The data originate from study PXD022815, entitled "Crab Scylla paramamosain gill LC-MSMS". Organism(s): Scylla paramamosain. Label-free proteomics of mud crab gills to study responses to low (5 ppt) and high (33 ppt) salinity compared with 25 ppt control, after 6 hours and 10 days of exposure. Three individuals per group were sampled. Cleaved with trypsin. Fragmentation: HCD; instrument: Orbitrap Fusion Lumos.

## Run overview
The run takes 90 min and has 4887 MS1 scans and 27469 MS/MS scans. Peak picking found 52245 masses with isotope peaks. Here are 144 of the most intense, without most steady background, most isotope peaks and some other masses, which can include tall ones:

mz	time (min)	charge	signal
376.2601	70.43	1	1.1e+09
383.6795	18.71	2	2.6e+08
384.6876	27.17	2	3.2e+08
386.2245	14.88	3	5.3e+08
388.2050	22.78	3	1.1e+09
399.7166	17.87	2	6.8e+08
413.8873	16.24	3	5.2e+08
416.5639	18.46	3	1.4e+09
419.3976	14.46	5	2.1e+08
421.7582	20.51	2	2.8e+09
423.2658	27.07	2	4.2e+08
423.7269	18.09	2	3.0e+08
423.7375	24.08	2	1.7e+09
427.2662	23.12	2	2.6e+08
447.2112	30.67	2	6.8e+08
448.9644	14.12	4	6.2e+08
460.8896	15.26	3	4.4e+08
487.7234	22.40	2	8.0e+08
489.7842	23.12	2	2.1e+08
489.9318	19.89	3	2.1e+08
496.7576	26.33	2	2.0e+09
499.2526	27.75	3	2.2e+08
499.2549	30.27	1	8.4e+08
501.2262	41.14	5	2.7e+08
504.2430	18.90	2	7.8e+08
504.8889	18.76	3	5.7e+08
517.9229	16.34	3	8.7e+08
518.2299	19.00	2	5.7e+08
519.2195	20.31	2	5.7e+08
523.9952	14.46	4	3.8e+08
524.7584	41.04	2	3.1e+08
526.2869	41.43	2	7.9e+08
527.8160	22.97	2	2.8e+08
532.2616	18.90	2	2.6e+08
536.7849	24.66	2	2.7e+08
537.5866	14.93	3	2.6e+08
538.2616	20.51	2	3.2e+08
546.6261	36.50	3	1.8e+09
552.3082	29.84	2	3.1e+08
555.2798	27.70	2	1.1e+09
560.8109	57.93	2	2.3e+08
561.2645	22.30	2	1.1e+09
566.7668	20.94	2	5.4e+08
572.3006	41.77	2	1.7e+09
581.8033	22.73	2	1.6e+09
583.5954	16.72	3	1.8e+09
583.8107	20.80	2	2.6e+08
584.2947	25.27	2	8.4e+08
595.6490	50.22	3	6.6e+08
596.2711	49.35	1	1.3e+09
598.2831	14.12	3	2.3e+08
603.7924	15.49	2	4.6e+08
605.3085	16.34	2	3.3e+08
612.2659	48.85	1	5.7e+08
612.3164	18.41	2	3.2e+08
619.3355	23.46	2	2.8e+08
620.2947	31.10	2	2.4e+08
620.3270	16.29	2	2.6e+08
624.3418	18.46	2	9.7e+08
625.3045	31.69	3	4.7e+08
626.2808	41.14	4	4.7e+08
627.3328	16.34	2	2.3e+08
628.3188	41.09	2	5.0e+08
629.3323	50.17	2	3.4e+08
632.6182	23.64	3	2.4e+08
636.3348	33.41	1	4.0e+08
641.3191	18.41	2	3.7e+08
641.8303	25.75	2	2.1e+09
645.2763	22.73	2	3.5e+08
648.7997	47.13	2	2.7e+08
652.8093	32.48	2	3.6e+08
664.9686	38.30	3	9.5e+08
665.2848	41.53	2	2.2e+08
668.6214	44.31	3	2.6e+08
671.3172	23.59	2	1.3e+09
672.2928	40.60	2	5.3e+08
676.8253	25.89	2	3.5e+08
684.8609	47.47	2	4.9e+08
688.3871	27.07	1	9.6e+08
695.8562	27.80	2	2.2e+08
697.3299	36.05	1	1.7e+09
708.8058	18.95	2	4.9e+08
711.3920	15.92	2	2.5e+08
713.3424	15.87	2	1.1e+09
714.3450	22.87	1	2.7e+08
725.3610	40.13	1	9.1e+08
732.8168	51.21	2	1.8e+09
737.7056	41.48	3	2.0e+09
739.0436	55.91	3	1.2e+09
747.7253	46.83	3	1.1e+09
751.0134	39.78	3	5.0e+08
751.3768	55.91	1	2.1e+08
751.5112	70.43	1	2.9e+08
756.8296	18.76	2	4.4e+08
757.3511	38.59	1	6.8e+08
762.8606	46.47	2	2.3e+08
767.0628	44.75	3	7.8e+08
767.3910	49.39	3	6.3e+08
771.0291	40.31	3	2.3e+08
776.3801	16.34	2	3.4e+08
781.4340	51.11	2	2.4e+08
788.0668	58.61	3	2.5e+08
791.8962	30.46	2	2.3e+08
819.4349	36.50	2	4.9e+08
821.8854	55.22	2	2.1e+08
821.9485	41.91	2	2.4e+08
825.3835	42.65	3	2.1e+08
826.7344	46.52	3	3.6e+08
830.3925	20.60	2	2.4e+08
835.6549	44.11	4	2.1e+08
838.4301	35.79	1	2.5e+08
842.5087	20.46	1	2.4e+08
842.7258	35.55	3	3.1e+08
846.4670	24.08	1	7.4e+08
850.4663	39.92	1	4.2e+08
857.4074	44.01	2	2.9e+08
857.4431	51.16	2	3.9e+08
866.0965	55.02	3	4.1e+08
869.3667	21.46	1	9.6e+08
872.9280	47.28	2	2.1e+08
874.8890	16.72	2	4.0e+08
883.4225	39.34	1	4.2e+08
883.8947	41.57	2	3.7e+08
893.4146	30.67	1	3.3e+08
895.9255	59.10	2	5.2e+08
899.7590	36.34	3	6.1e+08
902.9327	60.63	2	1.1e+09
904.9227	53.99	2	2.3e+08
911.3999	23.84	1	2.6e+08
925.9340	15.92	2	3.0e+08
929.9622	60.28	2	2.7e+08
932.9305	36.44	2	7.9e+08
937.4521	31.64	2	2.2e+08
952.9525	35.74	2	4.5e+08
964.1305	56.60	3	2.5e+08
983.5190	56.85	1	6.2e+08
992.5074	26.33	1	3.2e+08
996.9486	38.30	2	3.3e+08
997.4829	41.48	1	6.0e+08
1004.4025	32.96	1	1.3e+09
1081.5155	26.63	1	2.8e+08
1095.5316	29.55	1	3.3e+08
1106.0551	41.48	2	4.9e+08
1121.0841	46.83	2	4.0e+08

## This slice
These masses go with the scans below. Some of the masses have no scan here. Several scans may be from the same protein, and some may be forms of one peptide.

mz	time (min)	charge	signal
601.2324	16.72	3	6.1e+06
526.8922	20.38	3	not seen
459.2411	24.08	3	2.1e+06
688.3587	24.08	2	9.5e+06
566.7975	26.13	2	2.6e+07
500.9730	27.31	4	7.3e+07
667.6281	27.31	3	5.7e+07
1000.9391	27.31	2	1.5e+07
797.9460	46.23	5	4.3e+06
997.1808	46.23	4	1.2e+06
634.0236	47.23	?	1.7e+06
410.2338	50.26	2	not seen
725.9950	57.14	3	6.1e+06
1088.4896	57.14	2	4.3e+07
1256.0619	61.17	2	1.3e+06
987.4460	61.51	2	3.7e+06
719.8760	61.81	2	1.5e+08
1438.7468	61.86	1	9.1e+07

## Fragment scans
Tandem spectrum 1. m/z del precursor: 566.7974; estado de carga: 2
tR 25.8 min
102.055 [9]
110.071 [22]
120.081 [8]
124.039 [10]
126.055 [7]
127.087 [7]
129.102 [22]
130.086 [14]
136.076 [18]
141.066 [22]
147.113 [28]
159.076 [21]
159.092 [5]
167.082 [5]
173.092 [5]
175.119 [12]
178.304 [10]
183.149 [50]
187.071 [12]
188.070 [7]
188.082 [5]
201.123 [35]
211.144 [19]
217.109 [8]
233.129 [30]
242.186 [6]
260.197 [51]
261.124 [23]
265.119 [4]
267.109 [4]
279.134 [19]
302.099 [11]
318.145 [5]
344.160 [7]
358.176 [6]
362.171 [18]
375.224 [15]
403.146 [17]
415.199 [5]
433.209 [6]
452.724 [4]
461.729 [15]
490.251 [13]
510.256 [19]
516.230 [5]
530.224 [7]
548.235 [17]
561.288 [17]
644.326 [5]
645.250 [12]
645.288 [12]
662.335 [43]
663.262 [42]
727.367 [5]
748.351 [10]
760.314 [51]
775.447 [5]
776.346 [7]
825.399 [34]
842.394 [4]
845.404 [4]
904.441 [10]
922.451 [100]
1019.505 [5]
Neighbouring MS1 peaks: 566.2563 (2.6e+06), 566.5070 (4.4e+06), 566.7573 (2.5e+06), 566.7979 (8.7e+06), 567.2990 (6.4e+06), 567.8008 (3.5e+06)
Putative IDs:
1. LPPYTADDLK - high
Protein: Tyrosinase copper-binding domain-containing protein (O3P69_004987, A0AAW0UCQ1)
Identified fragments:
ion	m/z
y1	147.113
y2	260.197
y3	375.224
y4	490.251
y5	561.288
y6	662.335
y7	825.399
y8	922.451
y8^2	461.729
y9	1019.505
y9^2	510.256
b2	211.144
y1-H2O	129.102
y1-NH3	130.086
y2-H2O	242.186
y6-H2O	644.326
y8-H2O	904.441
y8-H2O^2	452.724
a2	183.149
AD-CO internal	159.076
TA internal	173.092
AD internal	187.071
PY-CO internal	233.129
PY internal	261.124
YT internal	265.119
ADD internal	302.099
PYT-H2O internal	344.160
PPY internal	358.176
PYT internal	362.171
TADD internal	403.146
PYTA internal	433.209
PYTAD internal	548.235
PPYTAD internal	645.288
PYTADD internal	663.262
immonium Y	136.076

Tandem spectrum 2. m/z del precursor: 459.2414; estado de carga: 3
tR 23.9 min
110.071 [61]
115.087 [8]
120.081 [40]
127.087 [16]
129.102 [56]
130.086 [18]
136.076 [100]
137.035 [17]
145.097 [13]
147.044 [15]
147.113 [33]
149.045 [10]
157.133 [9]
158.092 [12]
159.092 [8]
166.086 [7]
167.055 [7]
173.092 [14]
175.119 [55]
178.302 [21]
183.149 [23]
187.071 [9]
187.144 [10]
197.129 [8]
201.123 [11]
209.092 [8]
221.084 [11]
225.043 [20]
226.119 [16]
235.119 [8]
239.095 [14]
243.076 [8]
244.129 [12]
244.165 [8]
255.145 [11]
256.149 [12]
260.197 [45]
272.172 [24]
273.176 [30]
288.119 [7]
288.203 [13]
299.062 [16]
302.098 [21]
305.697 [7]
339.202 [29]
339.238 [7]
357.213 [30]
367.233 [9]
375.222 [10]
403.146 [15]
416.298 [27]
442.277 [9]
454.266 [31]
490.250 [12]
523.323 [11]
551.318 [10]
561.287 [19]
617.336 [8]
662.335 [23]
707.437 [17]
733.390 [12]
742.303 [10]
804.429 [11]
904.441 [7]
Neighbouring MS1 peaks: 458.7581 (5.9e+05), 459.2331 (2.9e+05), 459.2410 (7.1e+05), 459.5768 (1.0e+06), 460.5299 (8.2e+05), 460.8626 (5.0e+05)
Compared with scan 1, the neutral mass is about 243.12 Da heavier. The peaks in common include scan 1's y1, y2, y3, y4, y5 and y6. Shifted by that mass: that scan's b2 to 454.266 (b4 here).
Putative IDs:
1. DKLPPYTADDLK - high
Protein: Tyrosinase copper-binding domain-containing protein (O3P69_004987, A0AAW0UCQ1)
Identified fragments:
ion	m/z
y1	147.113
y2	260.197
y3	375.222
y4	490.250
y5	561.287
y6	662.335
b2	244.129
b3	357.213
b4	454.266
b5	551.318
y1-H2O	129.102
y1-NH3	130.086
y8-H2O	904.441
b2-H2O	226.119
b3-H2O	339.202
a5	523.323
TAD internal	288.119
ADD internal	302.098
KLP internal	339.238
TADD internal	403.146
immonium Y	136.076

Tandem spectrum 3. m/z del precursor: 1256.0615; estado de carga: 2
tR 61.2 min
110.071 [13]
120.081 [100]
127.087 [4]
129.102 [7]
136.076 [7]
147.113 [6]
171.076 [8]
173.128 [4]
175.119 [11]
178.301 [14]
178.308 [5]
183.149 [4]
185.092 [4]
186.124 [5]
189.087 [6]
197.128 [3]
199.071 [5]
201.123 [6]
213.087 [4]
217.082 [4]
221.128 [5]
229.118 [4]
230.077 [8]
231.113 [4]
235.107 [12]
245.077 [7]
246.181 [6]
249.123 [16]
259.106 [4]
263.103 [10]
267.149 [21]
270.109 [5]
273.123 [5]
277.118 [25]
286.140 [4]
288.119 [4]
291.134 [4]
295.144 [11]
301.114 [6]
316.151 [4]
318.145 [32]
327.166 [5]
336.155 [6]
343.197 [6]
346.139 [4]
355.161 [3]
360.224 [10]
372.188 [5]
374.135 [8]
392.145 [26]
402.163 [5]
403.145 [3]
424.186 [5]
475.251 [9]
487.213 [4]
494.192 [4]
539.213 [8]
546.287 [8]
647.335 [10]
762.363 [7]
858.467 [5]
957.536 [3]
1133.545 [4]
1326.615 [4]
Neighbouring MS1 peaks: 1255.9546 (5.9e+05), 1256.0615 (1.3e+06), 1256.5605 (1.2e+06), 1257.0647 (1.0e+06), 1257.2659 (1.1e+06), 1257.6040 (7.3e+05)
Putative IDs:
1. STFFEDFEFDLGNSLDTADNVK - fairly high
Protein: Tyrosinase copper-binding domain-containing protein (O3P69_004987, A0AAW0UCQ1)
Identified fragments:
ion	m/z
y1	147.113
y2	246.181
y3	360.224
y4	475.251
y5	546.287
y6	647.335
y7	762.363
y11	1133.545
b2	189.087
b3	336.155
y1-H2O	129.102
y3-NH3	343.197
b2-H2O	171.076
b3-H2O	318.145
GNS internal	259.106
DTA-H2O internal	270.109
DLG internal	286.140
DTA internal	288.119
ADN internal	301.114
SLD internal	316.151
LGNS internal	372.188
FED-H2O internal	374.135
FED internal	392.145
TADN internal	402.163
DTAD internal	403.145
FFE internal	424.186
FFED internal	539.213
immonium F	120.081

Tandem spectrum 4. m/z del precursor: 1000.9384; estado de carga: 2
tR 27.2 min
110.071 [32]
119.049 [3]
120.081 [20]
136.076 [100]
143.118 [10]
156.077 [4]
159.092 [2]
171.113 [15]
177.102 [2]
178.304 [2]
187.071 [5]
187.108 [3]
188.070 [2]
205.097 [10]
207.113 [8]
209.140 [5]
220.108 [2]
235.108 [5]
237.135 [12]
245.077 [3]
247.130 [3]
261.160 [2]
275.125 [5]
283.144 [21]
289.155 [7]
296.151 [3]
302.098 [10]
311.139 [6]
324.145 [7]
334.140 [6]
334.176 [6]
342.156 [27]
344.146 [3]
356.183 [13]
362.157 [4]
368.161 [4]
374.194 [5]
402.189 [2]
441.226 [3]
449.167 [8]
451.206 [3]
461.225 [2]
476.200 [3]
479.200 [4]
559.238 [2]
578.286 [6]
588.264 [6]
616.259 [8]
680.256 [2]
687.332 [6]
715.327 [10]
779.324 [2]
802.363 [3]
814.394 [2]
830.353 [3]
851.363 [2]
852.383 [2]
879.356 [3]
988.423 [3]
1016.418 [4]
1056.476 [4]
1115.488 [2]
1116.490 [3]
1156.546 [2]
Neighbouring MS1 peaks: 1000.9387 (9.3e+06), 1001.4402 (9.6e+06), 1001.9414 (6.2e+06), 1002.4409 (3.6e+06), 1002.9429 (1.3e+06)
Putative IDs:
1. VAYFGEDVGM(ox)NSHHVHW - fairly high
Protein: Tyrosinase copper-binding domain-containing protein (O3P69_004987, A0AAW0UCQ1)
Identified fragments:
ion	m/z
y1	205.097
y2	342.156
y3	441.226
y4	578.286
b2	171.113
b3	334.176
y2-H2O	324.145
y9-CH4SO	1056.476
a2	143.118
GE internal	187.071
AY-CO internal	207.113
HV-CO internal	209.140
AY internal	235.108
HV internal	237.135
ED internal	245.077
HH-CO internal	247.130
HH internal	275.125
YF-CO internal	283.144
GED internal	302.098
YF internal	311.139
FGE internal	334.140
EDV internal	344.146
SHH internal	362.157
YFG internal	368.161
HHV internal	374.194
FGED internal	449.167
SHHV internal	461.225
NSHH internal	476.200
immonium H	110.071
immonium F	120.081
immonium Y	136.076
immonium W	159.092

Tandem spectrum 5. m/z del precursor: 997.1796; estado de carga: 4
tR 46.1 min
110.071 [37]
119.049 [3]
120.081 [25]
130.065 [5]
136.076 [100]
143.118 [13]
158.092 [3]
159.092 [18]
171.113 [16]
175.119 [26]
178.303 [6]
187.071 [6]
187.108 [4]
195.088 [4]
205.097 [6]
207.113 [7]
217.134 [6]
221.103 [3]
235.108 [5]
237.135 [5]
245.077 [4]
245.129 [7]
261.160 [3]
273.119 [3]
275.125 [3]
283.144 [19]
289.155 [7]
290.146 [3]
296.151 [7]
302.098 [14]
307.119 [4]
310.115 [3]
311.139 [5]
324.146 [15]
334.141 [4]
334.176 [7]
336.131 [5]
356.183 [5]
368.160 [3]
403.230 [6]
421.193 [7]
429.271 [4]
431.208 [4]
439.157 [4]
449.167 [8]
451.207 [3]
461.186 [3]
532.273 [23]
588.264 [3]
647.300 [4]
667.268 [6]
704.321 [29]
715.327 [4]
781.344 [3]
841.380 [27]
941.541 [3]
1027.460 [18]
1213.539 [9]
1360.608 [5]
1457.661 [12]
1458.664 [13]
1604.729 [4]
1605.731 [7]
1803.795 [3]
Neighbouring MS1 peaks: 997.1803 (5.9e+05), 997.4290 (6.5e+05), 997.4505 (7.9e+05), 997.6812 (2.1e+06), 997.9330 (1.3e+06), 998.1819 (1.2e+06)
Putative IDs:
1. VAYFGEDVGM(ox)NSHHVHWHM(ox)DFPFWWHGDEIDR - fairly high
Protein: Tyrosinase copper-binding domain-containing protein (O3P69_004987, A0AAW0UCQ1)
Identified fragments:
ion	m/z
y1	175.119
y2	290.146
y3	403.230
y4	532.273
y5	647.300
y6	704.321
y7	841.380
y7^2	421.193
y8	1027.460
y9	1213.539
y10	1360.608
y11	1457.661
y12	1604.729
b2	171.113
b3	334.176
y1-NH3	158.092
y2-NH3	273.119
a2	143.118
GE internal	187.071
HG internal	195.088
FG internal	205.097
AY-CO internal	207.113
FP-CO internal	217.134
AY internal	235.108
HV internal	237.135
ED internal	245.077
FP internal	245.129
HH internal	275.125
YF-CO internal	283.144
HW-CO internal	296.151
GED internal	302.098
HGD internal	310.115
YF internal	311.139
HW internal	324.146
FGE internal	334.141
YFG internal	368.160
PFW internal	431.208
HGDE internal	439.157
FGED internal	449.167
immonium H	110.071
immonium F	120.081
immonium Y	136.076
immonium W	159.092
y11+i	1458.664
y12+i	1605.731

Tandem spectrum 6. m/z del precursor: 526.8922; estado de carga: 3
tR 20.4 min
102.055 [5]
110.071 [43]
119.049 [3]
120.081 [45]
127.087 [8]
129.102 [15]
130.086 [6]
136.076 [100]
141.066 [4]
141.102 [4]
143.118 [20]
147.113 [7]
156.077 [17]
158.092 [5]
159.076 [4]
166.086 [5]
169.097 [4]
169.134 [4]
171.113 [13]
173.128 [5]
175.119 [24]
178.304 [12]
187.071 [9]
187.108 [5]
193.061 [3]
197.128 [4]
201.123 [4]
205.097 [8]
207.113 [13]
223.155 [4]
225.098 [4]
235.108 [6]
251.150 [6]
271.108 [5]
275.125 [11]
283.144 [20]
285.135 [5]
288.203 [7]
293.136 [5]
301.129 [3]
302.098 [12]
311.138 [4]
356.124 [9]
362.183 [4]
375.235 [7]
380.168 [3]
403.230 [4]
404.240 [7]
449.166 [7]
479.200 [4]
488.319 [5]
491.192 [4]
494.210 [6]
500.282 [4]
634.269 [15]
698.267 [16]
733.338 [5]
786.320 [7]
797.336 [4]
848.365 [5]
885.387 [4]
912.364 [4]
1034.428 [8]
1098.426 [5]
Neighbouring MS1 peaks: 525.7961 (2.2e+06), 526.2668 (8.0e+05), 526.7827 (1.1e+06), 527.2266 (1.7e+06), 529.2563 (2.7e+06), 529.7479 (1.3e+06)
Putative IDs:
1. VAYFGEDVGM(ox)NSHH - high
Protein: Tyrosinase copper-binding domain-containing protein (O3P69_004987, A0AAW0UCQ1)
Identified fragments:
ion	m/z
y1	156.077
y2	293.136
y3	380.168
y4	494.210
y6	698.267
y7	797.336
y8	912.364
y10	1098.426
b2	171.113
y2-H2O	275.125
y6-CH4SO	634.269
y7-CH4SO	733.338
y8-CH4SO	848.365
y10-CH4SO	1034.428
a2	143.118
GE-CO internal	159.076
GE internal	187.071
FG internal	205.097
AY-CO internal	207.113
SH internal	225.098
AY internal	235.108
YF-CO internal	283.144
GED internal	302.098
YF internal	311.138
FGED internal	449.166
immonium E	102.055
immonium H	110.071
immonium F	120.081
immonium Y	136.076

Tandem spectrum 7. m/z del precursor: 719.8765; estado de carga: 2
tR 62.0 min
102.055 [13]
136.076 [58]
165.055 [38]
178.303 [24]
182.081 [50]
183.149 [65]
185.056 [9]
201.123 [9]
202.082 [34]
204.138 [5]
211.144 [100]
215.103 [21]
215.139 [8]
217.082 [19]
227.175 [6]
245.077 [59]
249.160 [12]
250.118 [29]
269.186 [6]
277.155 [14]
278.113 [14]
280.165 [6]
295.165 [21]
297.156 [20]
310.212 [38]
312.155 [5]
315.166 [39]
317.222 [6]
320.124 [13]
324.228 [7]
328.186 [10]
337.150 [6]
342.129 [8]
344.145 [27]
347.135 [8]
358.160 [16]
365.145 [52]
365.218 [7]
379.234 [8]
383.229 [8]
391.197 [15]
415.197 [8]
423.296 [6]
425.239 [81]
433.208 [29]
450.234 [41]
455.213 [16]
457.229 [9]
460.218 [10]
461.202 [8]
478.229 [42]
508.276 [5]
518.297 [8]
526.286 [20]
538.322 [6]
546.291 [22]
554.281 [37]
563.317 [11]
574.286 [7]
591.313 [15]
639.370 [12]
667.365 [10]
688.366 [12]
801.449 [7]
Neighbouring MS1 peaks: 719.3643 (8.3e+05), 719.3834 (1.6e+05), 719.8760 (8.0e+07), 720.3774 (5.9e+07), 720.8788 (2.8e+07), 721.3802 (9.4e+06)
Putative IDs:
1. LSNYLPLVDELY - high
Protein: Tyrosinase copper-binding domain-containing protein (O3P69_004987, A0AAW0UCQ1)
Identified fragments:
ion	m/z
y1	182.081
y2	295.165
b2	201.123
b3	315.166
b4	478.229
b5	591.313
b6	688.366
b7	801.449
y2-H2O	277.155
b3-H2O	297.156
b4-H2O	460.218
b4-NH3	461.202
b5-NH3	574.286
a4	450.234
a5	563.317
PLV internal	310.212
LPL internal	324.228
LVD internal	328.186
VDE internal	344.145
SNY-H2O internal	347.135
DEL internal	358.160
SNY internal	365.145
NYL internal	391.197
LPLV internal	423.296
PLVD internal	425.239
LVDE internal	457.229
PLVDE internal	554.281
PLVDEL internal	667.365
immonium E	102.055
immonium Y	136.076

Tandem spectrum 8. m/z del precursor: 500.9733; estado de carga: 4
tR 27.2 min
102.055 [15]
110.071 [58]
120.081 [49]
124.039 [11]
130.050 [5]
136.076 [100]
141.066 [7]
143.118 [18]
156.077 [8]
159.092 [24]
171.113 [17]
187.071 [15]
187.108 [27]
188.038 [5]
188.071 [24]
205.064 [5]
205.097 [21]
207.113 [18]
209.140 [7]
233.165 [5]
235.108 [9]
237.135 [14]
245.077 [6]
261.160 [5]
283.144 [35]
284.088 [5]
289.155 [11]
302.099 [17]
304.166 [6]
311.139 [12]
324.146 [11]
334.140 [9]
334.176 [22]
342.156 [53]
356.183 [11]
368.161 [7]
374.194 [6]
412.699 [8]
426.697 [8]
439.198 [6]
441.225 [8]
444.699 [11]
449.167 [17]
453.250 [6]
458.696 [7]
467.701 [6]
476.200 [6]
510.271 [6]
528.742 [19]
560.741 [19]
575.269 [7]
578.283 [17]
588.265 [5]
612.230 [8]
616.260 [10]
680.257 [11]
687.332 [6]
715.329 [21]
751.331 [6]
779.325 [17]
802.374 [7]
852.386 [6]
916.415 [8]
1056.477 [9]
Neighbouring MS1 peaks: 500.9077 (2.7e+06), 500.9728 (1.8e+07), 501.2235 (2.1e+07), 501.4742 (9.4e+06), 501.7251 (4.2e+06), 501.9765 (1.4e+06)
The same neutral mass as scan 4, at another charge and at about the same time. Shared peaks include scan 4's b2, b3, y1, y2, y3 and y4.
Putative IDs:
1. VAYFGEDVGM(ox)NSHHVHW - high
Protein: Tyrosinase copper-binding domain-containing protein (O3P69_004987, A0AAW0UCQ1)
Identified fragments:
ion	m/z
y1	205.097
y2	342.156
y3	441.225
y4	578.283
y6	802.374
y7	916.415
y9^2	560.741
b2	171.113
b3	334.176
y2-H2O	324.146
y9-CH4SO	1056.477
y9-CH4SO^2	528.742
a2	143.118
GE internal	187.071
GM(ox) internal	205.064
AY-CO internal	207.113
HV-CO internal	209.140
AY internal	235.108
HV internal	237.135
ED internal	245.077
YF-CO internal	283.144
GED-H2O internal	284.088
GED internal	302.099
YF internal	311.139
FGE internal	334.140
YFG internal	368.161
HHV internal	374.194
AYFG internal	439.198
FGED internal	449.167
NSHH internal	476.200
immonium E	102.055
immonium H	110.071
immonium F	120.081
immonium Y	136.076
immonium W	159.092

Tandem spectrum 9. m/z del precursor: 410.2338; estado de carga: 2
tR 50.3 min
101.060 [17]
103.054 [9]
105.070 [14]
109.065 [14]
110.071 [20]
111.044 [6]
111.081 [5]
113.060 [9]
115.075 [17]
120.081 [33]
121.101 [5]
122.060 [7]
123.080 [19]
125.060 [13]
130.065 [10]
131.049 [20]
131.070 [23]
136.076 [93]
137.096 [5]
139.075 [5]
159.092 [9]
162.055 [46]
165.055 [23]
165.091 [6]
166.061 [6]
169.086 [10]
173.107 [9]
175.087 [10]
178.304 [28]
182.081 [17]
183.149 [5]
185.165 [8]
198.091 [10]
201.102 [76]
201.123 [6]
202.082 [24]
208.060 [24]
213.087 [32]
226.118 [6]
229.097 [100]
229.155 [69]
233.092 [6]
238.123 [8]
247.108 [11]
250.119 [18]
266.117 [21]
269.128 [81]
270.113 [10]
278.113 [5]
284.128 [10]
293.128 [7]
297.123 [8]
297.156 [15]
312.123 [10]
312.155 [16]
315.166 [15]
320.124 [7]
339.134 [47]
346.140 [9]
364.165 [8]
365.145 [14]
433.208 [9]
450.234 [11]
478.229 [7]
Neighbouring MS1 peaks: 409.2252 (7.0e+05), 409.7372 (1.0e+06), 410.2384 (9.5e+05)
Putative IDs:
1. LSNYLPL - very low
Protein: Tyrosinase copper-binding domain-containing protein (O3P69_004987, A0AAW0UCQ1), if the peptide is right
Identified fragments:
ion	m/z
y2	229.155
b2	201.123
b3	315.166
b4	478.229
b3-H2O	297.156
a4	450.234
immonium Y	136.076

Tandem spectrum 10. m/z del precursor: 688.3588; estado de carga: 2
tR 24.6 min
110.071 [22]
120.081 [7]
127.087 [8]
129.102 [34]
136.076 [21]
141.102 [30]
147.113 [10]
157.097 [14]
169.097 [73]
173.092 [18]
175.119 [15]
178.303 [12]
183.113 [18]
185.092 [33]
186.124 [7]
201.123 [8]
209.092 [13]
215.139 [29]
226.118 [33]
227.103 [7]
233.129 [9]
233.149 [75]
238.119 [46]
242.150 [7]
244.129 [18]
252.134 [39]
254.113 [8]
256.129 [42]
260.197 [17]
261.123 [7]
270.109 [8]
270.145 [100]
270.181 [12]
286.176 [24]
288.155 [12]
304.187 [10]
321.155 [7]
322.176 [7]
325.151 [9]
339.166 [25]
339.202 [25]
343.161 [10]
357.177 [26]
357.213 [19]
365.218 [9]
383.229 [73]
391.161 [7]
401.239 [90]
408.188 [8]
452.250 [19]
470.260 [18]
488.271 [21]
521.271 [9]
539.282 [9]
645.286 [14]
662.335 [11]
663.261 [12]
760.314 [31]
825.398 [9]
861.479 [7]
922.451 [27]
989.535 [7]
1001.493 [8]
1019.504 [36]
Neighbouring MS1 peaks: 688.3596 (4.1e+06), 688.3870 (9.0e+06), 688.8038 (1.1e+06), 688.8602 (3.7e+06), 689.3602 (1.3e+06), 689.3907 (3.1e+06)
The same neutral mass as scan 2, in a different charge state. Recurring here: scan 2's b2, b3, y1, y2 and y6.
Putative IDs:
1. DKLPPYTADDLK - high
Protein: Tyrosinase copper-binding domain-containing protein (O3P69_004987, A0AAW0UCQ1)
Identified fragments:
ion	m/z
y1	147.113
y2	260.197
y6	662.335
y7	825.398
y8	922.451
y9	1019.504
b2	244.129
b3	357.213
b9	1001.493
y1-H2O	129.102
b2-H2O	226.118
b2-NH3	227.103
b3-H2O	339.202
immonium Y	136.076

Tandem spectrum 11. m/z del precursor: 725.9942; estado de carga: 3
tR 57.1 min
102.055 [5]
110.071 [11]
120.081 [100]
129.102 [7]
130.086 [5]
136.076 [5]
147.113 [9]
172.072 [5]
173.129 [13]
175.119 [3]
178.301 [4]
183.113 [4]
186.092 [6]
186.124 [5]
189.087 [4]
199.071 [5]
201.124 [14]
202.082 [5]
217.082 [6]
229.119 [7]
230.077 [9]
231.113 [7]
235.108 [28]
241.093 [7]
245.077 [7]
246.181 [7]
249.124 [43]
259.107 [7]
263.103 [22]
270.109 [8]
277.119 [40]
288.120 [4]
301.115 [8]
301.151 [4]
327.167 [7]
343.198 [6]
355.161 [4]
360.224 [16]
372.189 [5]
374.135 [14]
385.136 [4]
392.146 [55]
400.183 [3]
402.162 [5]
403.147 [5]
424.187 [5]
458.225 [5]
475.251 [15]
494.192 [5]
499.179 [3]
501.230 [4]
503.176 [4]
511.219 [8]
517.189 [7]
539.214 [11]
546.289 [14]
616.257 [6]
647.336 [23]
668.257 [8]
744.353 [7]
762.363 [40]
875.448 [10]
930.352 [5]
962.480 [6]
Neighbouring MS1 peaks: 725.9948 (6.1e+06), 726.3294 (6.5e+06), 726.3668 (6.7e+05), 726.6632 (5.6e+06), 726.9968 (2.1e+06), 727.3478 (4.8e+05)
Compared with scan 3, this peptide measures about 335.15 Da lighter. The peaks in common include scan 3's y1, y2, y3, y4, y5, y6 and y7.
Putative IDs:
1. FEDFEFDLGNSLDTADNVK - high
Protein: Tyrosinase copper-binding domain-containing protein (O3P69_004987, A0AAW0UCQ1)
Identified fragments:
ion	m/z
y1	147.113
y2	246.181
y3	360.224
y4	475.251
y5	546.289
y6	647.336
y7	762.363
y8	875.448
y9	962.480
b2	277.119
b3	392.146
b4	539.214
b5	668.257
b7	930.352
y1-H2O	129.102
y1-NH3	130.086
y3-NH3	343.198
y4-NH3	458.225
y7-H2O	744.353
b2-H2O	259.107
b3-H2O	374.135
a2	249.124
a4	511.219
GN internal	172.072
SL-CO internal	173.129
SL-H2O internal	183.113
DT-CO internal	189.087
DT-H2O internal	199.071
SL internal	201.124
NS internal	202.082
DT internal	217.082
DL internal	229.119
DN internal	230.077
DF-CO internal	235.108
ED internal	245.077
DF internal	263.103
DTA-H2O internal	270.109
DTA internal	288.120
ADN internal	301.115
LGNS internal	372.189
DLGN internal	400.183
TADN internal	402.162
DTAD internal	403.147
FEF internal	424.187
immonium E	102.055
immonium F	120.081

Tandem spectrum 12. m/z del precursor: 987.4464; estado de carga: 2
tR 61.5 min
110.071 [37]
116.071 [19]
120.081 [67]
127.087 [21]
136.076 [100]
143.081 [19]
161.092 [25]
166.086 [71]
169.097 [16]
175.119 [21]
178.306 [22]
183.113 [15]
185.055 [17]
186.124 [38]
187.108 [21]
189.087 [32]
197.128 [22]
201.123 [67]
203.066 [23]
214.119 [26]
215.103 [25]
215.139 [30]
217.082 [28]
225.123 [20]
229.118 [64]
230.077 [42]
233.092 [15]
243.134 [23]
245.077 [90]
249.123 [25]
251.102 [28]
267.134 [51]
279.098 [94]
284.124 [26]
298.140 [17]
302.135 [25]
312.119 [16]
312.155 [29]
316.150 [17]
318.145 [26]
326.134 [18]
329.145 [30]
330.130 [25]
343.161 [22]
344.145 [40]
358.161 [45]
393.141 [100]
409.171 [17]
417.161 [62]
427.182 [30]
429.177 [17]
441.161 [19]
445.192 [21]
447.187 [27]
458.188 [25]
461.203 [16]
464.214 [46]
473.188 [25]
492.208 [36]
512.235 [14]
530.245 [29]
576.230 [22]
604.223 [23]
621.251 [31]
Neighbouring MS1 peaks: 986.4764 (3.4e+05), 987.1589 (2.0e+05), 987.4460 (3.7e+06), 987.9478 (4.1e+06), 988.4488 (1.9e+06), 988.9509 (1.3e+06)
Putative IDs:
1. YDNVEISDVDIDELSTF - fairly high
Protein: Tyrosinase copper-binding domain-containing protein (O3P69_004987, A0AAW0UCQ1)
Identified fragments:
ion	m/z
y1	166.086
y2	267.134
b2	279.098
b3	393.141
b4	492.208
b5	621.251
y2-H2O	249.123
b5-NH3	604.223
a2	251.102
a4	464.214
SDV-H2O internal	284.124
ISD-H2O internal	298.140
SDV internal	302.135
ISD internal	316.150
DNV internal	329.145
DVD internal	330.130
NVE internal	343.161
DID internal	344.145
IDE internal	358.161
SDVD internal	417.161
EISD internal	445.192
DNVE internal	458.188
DIDE internal	473.188
immonium F	120.081
immonium Y	136.076

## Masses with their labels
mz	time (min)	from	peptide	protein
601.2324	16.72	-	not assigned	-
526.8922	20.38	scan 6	VAYFGEDVGM(ox)NSHH	Tyrosinase copper-binding domain-containing protein (A0AAW0UCQ1)
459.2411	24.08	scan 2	DKLPPYTADDLK	Tyrosinase copper-binding domain-containing protein (A0AAW0UCQ1)
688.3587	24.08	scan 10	DKLPPYTADDLK	Tyrosinase copper-binding domain-containing protein (A0AAW0UCQ1)
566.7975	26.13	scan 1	LPPYTADDLK	Tyrosinase copper-binding domain-containing protein (A0AAW0UCQ1)
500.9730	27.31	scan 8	VAYFGEDVGM(ox)NSHHVHW	Tyrosinase copper-binding domain-containing protein (A0AAW0UCQ1)
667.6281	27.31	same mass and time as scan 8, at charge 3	VAYFGEDVGM(ox)NSHHVHW	Tyrosinase copper-binding domain-containing protein (A0AAW0UCQ1)
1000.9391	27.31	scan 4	VAYFGEDVGM(ox)NSHHVHW	Tyrosinase copper-binding domain-containing protein (A0AAW0UCQ1)
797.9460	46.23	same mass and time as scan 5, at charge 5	VAYFGEDVGM(ox)NSHHVHWHM(ox)DFPFWWHGDEIDR	Tyrosinase copper-binding domain-containing protein (A0AAW0UCQ1)
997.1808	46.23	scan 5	VAYFGEDVGM(ox)NSHHVHWHM(ox)DFPFWWHGDEIDR	Tyrosinase copper-binding domain-containing protein (A0AAW0UCQ1)
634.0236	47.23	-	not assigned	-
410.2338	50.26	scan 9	LSNYLPL (only a guess)	Tyrosinase copper-binding domain-containing protein (A0AAW0UCQ1), if the peptide is right
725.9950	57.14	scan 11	FEDFEFDLGNSLDTADNVK	Tyrosinase copper-binding domain-containing protein (A0AAW0UCQ1)
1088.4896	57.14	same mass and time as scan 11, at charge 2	FEDFEFDLGNSLDTADNVK	Tyrosinase copper-binding domain-containing protein (A0AAW0UCQ1)
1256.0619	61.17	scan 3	STFFEDFEFDLGNSLDTADNVK	Tyrosinase copper-binding domain-containing protein (A0AAW0UCQ1)
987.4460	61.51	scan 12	YDNVEISDVDIDELSTF	Tyrosinase copper-binding domain-containing protein (A0AAW0UCQ1)
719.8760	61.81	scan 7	LSNYLPLVDELY	Tyrosinase copper-binding domain-containing protein (A0AAW0UCQ1)
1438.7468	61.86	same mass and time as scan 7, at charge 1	LSNYLPLVDELY	Tyrosinase copper-binding domain-containing protein (A0AAW0UCQ1)

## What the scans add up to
- Scans 1, 2, 3, 4, 5, 6, 7, 8, 10, 11 and 12: 9 peptides of Tyrosinase copper-binding domain-containing protein (O3P69_004987, A0AAW0UCQ1). These scans cover residues 197-228, 249-260 and 409-456 of its 664 residues. Scan 9 may belong here too.